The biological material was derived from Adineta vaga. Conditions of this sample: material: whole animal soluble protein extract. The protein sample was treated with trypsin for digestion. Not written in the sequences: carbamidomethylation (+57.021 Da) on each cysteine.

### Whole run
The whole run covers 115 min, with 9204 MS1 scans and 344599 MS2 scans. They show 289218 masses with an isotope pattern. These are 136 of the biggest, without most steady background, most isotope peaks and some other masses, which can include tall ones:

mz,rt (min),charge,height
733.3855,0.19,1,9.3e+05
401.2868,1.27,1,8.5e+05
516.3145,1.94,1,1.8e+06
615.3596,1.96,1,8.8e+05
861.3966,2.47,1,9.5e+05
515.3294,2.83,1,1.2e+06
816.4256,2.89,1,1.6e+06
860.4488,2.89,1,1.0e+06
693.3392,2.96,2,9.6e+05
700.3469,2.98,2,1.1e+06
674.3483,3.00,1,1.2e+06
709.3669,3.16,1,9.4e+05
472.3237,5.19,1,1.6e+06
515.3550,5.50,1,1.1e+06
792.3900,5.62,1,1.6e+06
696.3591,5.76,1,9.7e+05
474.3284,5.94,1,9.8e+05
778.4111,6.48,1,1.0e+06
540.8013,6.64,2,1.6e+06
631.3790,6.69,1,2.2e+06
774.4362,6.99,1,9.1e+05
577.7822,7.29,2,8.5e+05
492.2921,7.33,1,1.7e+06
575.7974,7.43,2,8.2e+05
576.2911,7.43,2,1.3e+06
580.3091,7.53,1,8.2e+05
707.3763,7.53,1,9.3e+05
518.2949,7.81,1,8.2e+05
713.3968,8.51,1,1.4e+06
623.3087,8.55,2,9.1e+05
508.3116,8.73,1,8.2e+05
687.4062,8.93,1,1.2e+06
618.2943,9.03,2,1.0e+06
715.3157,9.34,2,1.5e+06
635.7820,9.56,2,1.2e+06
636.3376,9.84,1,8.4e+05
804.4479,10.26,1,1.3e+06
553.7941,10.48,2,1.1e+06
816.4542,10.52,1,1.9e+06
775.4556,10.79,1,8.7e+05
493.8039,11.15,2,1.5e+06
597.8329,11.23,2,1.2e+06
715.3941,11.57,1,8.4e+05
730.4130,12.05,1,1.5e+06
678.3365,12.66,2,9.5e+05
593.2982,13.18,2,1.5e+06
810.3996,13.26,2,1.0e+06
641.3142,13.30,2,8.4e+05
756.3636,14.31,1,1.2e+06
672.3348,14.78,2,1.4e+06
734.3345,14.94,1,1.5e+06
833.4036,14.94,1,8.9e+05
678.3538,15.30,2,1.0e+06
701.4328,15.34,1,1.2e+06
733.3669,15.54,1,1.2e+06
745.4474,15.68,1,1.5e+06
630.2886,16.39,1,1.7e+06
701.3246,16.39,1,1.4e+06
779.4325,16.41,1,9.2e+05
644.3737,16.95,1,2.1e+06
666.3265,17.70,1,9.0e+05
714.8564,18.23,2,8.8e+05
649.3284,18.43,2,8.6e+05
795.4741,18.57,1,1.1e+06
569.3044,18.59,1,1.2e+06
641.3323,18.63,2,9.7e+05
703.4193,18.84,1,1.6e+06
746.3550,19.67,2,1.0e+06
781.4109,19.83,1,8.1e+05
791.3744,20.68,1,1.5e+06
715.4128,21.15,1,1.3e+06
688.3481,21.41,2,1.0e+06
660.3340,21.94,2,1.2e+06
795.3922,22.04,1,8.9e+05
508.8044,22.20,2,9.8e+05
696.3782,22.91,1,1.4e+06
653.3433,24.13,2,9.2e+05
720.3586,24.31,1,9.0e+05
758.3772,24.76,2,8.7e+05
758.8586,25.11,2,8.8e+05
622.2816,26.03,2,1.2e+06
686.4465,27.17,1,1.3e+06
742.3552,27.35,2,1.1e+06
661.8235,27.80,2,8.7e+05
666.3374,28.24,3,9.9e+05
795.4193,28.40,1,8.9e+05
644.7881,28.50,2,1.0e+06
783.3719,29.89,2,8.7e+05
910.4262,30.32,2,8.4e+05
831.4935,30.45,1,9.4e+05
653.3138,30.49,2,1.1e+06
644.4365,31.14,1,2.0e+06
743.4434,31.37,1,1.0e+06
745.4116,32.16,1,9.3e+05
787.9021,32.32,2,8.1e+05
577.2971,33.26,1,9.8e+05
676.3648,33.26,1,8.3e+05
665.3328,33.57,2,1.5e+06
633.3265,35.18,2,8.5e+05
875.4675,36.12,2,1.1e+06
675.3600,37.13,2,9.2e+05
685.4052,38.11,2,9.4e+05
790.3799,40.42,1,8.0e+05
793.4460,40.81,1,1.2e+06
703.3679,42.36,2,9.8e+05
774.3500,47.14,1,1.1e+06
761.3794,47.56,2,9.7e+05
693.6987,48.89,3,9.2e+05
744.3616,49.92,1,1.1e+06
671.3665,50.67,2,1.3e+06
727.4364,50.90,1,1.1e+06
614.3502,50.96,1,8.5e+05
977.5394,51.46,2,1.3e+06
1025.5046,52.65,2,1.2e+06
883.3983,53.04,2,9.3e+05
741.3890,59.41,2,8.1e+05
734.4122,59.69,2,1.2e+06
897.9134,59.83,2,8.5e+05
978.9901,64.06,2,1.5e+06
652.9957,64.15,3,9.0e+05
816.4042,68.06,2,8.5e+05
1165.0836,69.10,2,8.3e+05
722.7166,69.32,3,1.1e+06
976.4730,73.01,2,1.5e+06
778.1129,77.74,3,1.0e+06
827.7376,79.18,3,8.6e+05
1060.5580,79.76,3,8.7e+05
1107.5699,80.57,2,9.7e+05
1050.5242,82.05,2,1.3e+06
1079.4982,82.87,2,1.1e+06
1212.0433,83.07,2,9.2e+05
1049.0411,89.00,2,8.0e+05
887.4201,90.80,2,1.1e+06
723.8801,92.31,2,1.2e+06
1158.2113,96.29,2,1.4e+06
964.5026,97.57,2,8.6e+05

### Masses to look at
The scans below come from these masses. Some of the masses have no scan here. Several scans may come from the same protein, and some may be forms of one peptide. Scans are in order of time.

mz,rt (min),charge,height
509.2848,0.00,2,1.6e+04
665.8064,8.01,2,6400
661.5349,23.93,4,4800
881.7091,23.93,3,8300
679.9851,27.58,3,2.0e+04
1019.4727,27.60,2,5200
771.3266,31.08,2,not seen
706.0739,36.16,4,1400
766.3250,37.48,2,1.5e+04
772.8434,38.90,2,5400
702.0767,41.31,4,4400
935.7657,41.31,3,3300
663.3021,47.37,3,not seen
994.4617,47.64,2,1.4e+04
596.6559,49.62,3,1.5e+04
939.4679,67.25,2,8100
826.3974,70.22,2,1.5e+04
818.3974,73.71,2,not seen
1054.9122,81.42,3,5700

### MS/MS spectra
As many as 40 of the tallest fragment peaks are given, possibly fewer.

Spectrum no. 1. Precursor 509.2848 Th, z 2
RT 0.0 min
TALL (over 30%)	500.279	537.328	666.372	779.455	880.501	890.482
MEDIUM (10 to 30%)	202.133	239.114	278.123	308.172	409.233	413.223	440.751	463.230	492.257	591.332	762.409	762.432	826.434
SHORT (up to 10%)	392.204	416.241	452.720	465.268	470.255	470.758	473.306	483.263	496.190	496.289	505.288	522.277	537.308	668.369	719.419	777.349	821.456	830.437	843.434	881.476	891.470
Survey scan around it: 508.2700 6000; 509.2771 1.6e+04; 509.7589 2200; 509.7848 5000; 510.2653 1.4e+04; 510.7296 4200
Proposed peptide: HTLEKPHR
Assignment confidence: 99%
Annotated peaks: 409.23 y3, 537.33 y4, 666.37 y5, 779.46 y6, 880.50 y7, 440.75 y7++, 239.11 b2, 843.43 b7, 392.20 y3-NH3, 762.43 y6-NH3, 463.23 b4-H2O, 591.33 b5-H2O, 826.43 b7-NH3, 413.22 b7-H2O++, 500.28 prec-H2O++, 492.26 int. EKPH

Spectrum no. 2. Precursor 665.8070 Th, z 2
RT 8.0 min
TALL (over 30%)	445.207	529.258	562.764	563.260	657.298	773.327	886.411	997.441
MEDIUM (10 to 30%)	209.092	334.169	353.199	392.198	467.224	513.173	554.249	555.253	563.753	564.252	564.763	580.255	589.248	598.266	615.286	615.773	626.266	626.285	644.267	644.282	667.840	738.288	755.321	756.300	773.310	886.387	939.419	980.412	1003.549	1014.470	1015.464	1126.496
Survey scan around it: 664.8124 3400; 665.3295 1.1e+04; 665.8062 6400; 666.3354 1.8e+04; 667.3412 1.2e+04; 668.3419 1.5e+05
Proposed peptide: TSQQLEDHMNK
Assignment confidence: 99%
Annotated peaks: 392.20 y3, 529.26 y4, 644.28 y5, 773.33 y6, 886.41 y7, 1014.47 y8, 615.29 y10++, 445.21 b4, 939.42 b8, 755.32 y6-H2O, 756.30 y6-NH3, 997.44 y8-NH3, 562.76 y9-H2O++, 563.26 y9-NH3++, 657.30 prec-NH3++

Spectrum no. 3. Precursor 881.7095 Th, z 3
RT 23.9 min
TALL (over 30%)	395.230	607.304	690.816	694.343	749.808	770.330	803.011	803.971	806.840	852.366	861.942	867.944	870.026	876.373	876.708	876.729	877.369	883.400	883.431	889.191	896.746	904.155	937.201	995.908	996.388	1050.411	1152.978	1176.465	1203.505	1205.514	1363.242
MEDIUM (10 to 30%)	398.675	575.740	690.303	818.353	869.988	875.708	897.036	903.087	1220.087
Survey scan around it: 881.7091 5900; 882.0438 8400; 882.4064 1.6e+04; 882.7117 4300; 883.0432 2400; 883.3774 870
Proposed peptide: THTGEKPYACPHCSYCSPDTFK
Assignment confidence: 90%
Annotated peaks: 395.23 y3, 607.30 y5, 694.34 y6, 749.81 y12++, 770.33 b13++, 875.71 prec-H2O+++

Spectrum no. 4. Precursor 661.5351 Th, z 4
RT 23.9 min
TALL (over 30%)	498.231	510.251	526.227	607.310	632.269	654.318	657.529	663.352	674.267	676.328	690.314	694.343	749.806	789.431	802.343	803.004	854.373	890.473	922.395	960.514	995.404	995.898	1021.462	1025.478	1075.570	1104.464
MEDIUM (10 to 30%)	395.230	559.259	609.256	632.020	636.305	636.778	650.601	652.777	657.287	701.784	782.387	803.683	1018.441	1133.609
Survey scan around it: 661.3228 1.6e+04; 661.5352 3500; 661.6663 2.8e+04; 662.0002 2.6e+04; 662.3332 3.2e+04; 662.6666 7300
The same neutral mass as scan 3, at another charge and at about the same time. Recurring here: that scan's y3, y5, y6 and y12++.
Proposed peptide: THTGEKPYACPHCSYCSPDTFK
Assignment confidence: 99%
Annotated peaks: 395.23 y3, 510.25 y4, 607.31 y5, 694.34 y6, 854.37 y7, 1104.46 y9, 749.81 y12++, 995.40 y16++, 802.34 y20+++, 526.23 b5, 654.32 b6, 690.31 b12++, 650.60 b16+++, 676.33 y6-H2O, 636.31 b6-H2O, 498.23 a5, 995.90 y16++ isotope

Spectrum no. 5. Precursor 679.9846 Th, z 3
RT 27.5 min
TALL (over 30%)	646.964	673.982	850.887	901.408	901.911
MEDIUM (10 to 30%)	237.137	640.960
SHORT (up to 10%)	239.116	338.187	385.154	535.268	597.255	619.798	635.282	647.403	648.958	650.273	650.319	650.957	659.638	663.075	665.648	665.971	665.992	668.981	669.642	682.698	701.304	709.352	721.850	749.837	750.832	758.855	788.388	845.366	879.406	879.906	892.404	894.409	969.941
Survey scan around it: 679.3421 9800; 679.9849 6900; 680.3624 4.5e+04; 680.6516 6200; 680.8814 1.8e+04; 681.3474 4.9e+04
Proposed peptide: VHTGERPYQCTICNFR
Assignment confidence: 90%
Annotated peaks: 709.35 y5, 850.89 y13++, 901.41 y14++, 969.94 y15++, 646.96 y15+++, 237.14 b2, 338.19 b3, 721.85 b12++, 892.40 y14-H2O++, 673.98 prec-H2O+++, 239.12 int. HT, 901.91 y14++ isotope

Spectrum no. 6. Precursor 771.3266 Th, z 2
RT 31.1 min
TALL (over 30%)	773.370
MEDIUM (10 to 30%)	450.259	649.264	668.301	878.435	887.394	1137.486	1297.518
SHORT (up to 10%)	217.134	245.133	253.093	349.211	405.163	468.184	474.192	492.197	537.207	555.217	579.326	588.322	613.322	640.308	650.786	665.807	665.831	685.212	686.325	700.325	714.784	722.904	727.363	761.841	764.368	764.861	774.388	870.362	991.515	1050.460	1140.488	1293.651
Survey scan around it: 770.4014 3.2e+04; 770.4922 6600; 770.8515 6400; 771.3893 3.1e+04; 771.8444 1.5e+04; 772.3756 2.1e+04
Proposed peptide: LMCSYCNYTTTK
Assignment confidence: 99%
Annotated peaks: 349.21 y3, 450.26 y4, 613.32 y5, 727.36 y6, 887.39 y7, 1050.46 y8, 1137.49 y9, 1297.52 y10, 649.26 y10++, 714.78 y11++, 245.13 b2, 405.16 b3, 492.20 b4, 870.36 y7-NH3, 217.13 a2

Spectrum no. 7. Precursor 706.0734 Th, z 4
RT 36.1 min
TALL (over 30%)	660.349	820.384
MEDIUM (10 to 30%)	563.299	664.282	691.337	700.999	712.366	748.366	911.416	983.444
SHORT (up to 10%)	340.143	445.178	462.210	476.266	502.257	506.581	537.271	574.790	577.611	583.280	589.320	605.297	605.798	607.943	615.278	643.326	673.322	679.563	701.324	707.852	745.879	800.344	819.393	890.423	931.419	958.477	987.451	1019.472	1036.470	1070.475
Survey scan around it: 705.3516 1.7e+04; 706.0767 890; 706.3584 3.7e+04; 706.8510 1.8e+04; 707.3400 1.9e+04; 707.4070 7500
Proposed peptide: AHMLTHQAEKPSYPCSYCPSVMAR
Assignment confidence: 99%
Annotated peaks: 476.27 y4, 563.30 y5, 660.35 y6, 820.38 y7, 983.44 y8, 1070.48 y9, 664.28 y11++, 340.14 b3, 691.34 b6, 819.39 b7, 890.42 b8, 1019.47 b9, 643.33 y6-NH3, 673.32 b6-H2O, 911.42 b16-NH3++

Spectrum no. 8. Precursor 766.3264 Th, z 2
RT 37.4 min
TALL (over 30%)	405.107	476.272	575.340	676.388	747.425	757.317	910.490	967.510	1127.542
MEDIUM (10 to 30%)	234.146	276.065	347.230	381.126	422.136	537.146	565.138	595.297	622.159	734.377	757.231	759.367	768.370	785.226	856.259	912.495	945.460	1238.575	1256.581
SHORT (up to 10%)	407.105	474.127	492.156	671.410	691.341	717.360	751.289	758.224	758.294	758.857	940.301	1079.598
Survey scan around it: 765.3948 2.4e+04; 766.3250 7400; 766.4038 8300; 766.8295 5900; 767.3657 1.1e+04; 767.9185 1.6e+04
Proposed peptide: CDECGYATVELSK
Assignment confidence: 99%
Annotated peaks: 234.15 y2, 347.23 y3, 476.27 y4, 575.34 y5, 676.39 y6, 747.43 y7, 910.49 y8, 967.51 y9, 1127.54 y10, 1256.58 y11, 276.07 b2, 405.11 b3, 565.14 b4, 622.16 b5, 785.23 b6, 856.26 b7, 1238.58 y11-H2O, 537.15 a4, 757.23 a6, 757.32 prec-H2O++, 381.13 int. CGY

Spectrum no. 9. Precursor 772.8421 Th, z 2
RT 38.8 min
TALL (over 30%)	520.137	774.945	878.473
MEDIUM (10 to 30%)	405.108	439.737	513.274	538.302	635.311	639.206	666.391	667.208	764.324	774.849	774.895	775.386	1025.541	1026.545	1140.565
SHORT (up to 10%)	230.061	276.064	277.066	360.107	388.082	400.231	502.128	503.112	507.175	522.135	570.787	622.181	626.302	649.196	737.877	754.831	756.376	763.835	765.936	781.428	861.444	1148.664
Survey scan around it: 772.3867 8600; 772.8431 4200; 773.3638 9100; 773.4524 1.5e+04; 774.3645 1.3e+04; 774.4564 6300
Proposed peptide: CDEDFPDKYSLR
Assignment confidence: 99%
Annotated peaks: 538.30 y4, 666.39 y5, 781.43 y6, 878.47 y7, 439.74 y7++, 1025.54 y8, 513.27 y8++, 1140.57 y9, 570.79 y9++, 635.31 y10++, 276.06 b2, 405.11 b3, 520.14 b4, 667.21 b5, 861.44 y7-NH3, 626.30 y10-H2O++, 502.13 b4-H2O, 649.20 b5-H2O, 639.21 a5, 763.84 prec-H2O++, 764.32 prec-NH3++, 507.18 int. DEDF

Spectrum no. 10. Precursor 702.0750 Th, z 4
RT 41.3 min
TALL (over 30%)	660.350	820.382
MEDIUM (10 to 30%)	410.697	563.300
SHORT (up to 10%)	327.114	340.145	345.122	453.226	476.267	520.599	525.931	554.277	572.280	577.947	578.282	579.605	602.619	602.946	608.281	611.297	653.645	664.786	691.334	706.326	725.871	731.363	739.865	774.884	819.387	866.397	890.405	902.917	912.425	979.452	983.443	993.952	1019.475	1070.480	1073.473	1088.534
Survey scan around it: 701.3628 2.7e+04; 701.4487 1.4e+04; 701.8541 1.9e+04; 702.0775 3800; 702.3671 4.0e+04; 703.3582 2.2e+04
Proposed peptide: AHMLTHQAEKPSFPCSYCPSVMAR
Assignment confidence: 99%
Annotated peaks: 476.27 y4, 563.30 y5, 660.35 y6, 820.38 y7, 410.70 y7++, 983.44 y8, 1070.48 y9, 993.95 y17++, 866.40 y22+++, 340.15 b3, 453.23 b4, 554.28 b5, 691.33 b6, 819.39 b7, 1019.48 b9, 739.87 b13++, 525.93 b14+++, 608.28 b16+++, 1073.47 b18++, 731.36 b13-NH3++, 902.92 b16-H2O++, 327.11 int. PCS-H2O, 345.12 int. PCS

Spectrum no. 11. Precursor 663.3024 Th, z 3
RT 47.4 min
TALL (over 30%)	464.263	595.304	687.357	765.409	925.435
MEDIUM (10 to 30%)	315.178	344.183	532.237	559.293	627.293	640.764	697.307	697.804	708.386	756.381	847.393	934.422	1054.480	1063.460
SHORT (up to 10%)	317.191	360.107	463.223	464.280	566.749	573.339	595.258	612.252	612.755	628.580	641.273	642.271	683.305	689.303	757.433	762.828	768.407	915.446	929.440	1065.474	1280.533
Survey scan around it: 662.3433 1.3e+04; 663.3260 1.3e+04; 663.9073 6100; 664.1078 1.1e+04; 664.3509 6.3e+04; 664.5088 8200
Proposed peptide: GTRPFQCSECGLMFAAR
Assignment confidence: 99%
Annotated peaks: 317.19 y3, 464.26 y4, 595.30 y5, 708.39 y6, 765.41 y7, 925.44 y8, 463.22 y8++, 1054.48 y9, 315.18 b3, 559.29 b5, 687.36 b6, 344.18 b6++, 847.39 b7, 934.42 b8, 1063.46 b9, 532.24 b9++, 612.25 b10++, 1280.53 b11, 640.76 b11++, 697.31 b12++, 762.83 b13++, 642.27 y11-H2O++, 612.76 b10++ isotope, 697.80 b12++ isotope

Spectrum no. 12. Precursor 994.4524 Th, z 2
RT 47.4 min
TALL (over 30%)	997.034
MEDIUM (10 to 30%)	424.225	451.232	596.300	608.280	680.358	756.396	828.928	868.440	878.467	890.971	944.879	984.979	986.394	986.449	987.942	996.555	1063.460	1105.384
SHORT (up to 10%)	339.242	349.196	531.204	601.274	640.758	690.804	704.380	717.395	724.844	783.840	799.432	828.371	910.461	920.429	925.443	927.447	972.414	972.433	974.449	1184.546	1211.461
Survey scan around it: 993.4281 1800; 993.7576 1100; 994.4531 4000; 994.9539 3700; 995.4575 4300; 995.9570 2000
The same neutral mass as scan 11, at another charge and at about the same time. The peaks in common include that scan's b9, b11++ and y8.
Proposed peptide: GTRPFQCSECGLMFAAR
Assignment confidence: 60%
Annotated peaks: 925.44 y8, 1063.46 b9, 640.76 b11++, 828.37 y14-H2O++

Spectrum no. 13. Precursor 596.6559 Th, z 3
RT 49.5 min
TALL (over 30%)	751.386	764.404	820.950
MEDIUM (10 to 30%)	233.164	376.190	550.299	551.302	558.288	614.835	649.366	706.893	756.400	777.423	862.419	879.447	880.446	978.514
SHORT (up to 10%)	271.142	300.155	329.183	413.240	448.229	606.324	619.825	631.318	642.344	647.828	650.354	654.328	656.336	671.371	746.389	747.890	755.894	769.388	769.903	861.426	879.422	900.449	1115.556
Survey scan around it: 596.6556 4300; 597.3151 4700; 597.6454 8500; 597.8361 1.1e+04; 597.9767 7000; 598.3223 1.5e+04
Proposed peptide: FLDAILHVQPGNHQAK
Assignment confidence: 99%
Annotated peaks: 654.33 y6, 751.39 y7, 879.45 y8, 978.51 y9, 1115.56 y10, 558.29 y10++, 614.84 y11++, 671.37 y12++, 706.89 y13++, 764.40 y14++, 820.95 y15++, 376.19 b3, 329.18 y3-NH3, 862.42 y8-NH3, 606.32 y11-NH3++, 755.89 y14-NH3++, 233.16 a2, 300.16 int. LDA, 413.24 int. LDAI

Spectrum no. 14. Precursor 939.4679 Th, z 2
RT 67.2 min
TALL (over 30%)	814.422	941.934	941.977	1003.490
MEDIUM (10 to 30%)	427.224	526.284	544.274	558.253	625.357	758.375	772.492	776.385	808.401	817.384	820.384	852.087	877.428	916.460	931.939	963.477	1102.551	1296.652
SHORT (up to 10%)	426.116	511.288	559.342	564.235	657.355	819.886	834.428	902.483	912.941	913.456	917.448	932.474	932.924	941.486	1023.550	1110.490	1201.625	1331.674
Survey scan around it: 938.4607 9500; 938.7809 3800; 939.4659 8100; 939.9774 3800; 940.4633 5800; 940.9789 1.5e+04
Proposed peptide: SYPSIEVVSVCGGDALPK
Assignment confidence: 90%
Annotated peaks: 657.36 y7, 817.38 y8, 916.46 y9, 1003.49 y10, 1102.55 y11, 1201.63 y12, 814.42 y16++, 776.39 b7, 526.28 y5-NH3, 758.38 b7-H2O, 625.36 int. PSIEVV

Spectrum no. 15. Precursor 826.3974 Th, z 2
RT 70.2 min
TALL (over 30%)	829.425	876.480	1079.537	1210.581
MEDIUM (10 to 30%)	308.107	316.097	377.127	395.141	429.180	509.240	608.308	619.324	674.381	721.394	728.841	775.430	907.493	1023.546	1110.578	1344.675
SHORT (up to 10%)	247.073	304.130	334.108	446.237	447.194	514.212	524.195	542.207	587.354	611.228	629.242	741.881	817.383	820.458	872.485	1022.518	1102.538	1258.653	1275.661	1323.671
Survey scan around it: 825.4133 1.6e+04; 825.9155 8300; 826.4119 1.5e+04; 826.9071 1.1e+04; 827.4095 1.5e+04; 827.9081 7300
Proposed peptide: FCSFSFTTSGELIR
Assignment confidence: 99%
Annotated peaks: 587.35 y5, 674.38 y6, 775.43 y7, 876.48 y8, 1023.55 y9, 1110.58 y10, 1344.68 y12, 308.11 b2, 395.14 b3, 542.21 b4, 629.24 b5, 377.13 b3-H2O, 524.20 b4-H2O, 611.23 b5-H2O, 514.21 a4, 817.38 prec-H2O++

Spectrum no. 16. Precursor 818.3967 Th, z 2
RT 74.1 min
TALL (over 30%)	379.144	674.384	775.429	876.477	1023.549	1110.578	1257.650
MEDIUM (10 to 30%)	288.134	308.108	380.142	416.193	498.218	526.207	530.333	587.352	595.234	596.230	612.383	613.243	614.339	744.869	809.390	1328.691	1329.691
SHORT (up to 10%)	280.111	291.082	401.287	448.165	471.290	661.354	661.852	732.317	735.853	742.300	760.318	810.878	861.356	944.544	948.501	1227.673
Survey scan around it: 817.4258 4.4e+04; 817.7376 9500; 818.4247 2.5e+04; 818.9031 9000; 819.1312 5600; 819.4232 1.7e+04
Proposed peptide: FCAFSFTTSGELIR
Assignment confidence: 99%
Annotated peaks: 401.29 y3, 530.33 y4, 587.35 y5, 674.38 y6, 775.43 y7, 876.48 y8, 1023.55 y9, 1110.58 y10, 1257.65 y11, 1328.69 y12, 744.87 y13++, 308.11 b2, 379.14 b3, 526.21 b4, 613.24 b5, 760.32 b6, 861.36 b7, 735.85 y13-H2O++, 595.23 b5-H2O, 742.30 b6-H2O, 280.11 a2, 498.22 a4, 732.32 a6, 809.39 prec-H2O++, 1329.69 y12 isotope

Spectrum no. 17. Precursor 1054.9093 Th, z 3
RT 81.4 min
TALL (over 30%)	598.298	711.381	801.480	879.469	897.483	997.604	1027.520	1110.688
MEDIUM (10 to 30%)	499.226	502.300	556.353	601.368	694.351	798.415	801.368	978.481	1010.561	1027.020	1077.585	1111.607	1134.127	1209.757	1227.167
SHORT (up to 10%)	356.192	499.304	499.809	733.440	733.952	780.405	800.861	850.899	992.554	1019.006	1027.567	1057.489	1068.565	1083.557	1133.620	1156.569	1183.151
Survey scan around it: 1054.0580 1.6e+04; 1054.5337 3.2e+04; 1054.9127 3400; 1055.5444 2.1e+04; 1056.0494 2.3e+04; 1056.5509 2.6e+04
Proposed peptide: NQQQVLSVLTSDQQQQQVLPVTVVQQVK
Assignment confidence: 99%
Annotated peaks: 502.30 y4, 601.37 y5, 801.48 y7, 997.60 y9, 499.30 y9++, 1110.69 y10, 1209.76 y11, 733.44 y13++, 1133.62 y20++, 1183.15 y21++, 499.23 b4, 598.30 b5, 711.38 b6, 798.42 b7, 897.48 b8, 1010.56 b9, 1111.61 b10, 1068.57 y19-NH3++, 694.35 b6-NH3, 780.41 b7-H2O, 879.47 b8-H2O, 992.55 b9-H2O, 356.19 int. QQV, 499.81 y9++ isotope

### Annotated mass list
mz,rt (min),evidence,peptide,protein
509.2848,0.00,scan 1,HTLEKPHR,C2H2-type domain-containing protein (A0A814TNC4)
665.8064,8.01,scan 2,TSQQLEDHMNK,C2H2-type domain-containing protein (A0A814TNC4)
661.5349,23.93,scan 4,THTGEKPYACPHCSYCSPDTFK,C2H2-type domain-containing protein (A0A814TNC4)
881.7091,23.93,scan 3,THTGEKPYACPHCSYCSPDTFK,C2H2-type domain-containing protein (A0A814TNC4)
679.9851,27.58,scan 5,VHTGERPYQCTICNFR,C2H2-type domain-containing protein (A0A814TNC4)
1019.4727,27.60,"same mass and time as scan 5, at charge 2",VHTGERPYQCTICNFR,C2H2-type domain-containing protein (A0A814TNC4)
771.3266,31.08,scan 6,LMCSYCNYTTTK,C2H2-type domain-containing protein (A0A814TNC4)
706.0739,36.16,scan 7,AHMLTHQAEKPSYPCSYCPSVMAR,a variant or close relative of C2H2-type domain-containing protein (A0A814TNC4)
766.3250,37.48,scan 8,CDECGYATVELSK,a variant or close relative of C2H2-type domain-containing protein (A0A814TNC4)
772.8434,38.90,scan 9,CDEDFPDKYSLR,C2H2-type domain-containing protein (A0A814TNC4)
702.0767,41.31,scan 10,AHMLTHQAEKPSFPCSYCPSVMAR,C2H2-type domain-containing protein (A0A814TNC4)
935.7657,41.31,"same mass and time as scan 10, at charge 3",AHMLTHQAEKPSFPCSYCPSVMAR,C2H2-type domain-containing protein (A0A814TNC4)
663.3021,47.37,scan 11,GTRPFQCSECGLMFAAR,C2H2-type domain-containing protein (A0A814TNC4)
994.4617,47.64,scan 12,GTRPFQCSECGLMFAAR (uncertain),"C2H2-type domain-containing protein (A0A814TNC4), if the peptide is right"
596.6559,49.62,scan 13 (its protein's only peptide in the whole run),FLDAILHVQPGNHQAK,Mitochondrial fission 1 protein (A0A814N393) (rests on one peptide)
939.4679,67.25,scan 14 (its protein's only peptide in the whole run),SYPSIEVVSVCGGDALPK,Protein kinase domain-containing protein (A0A813YQH1) (rests on one peptide)
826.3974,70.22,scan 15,FCSFSFTTSGELIR,C2H2-type domain-containing protein (A0A814TNC4)
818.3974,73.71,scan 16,FCAFSFTTSGELIR,a variant or close relative of C2H2-type domain-containing protein (A0A814TNC4)
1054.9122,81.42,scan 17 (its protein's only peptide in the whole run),NQQQVLSVLTSDQQQQQVLPVTVVQQVK,Uncharacterized protein (A0A818S5L2) (rests on one peptide)

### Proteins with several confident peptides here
- Scans 1, 2, 3, 4, 5, 6, 7, 8, 9, 10, 11, 15 and 16: 12 peptides of C2H2-type domain-containing protein (OKA104_LOCUS17548, A0A814TNC4, Adineta steineri) or of its close relatives. Scan 12 may belong here too.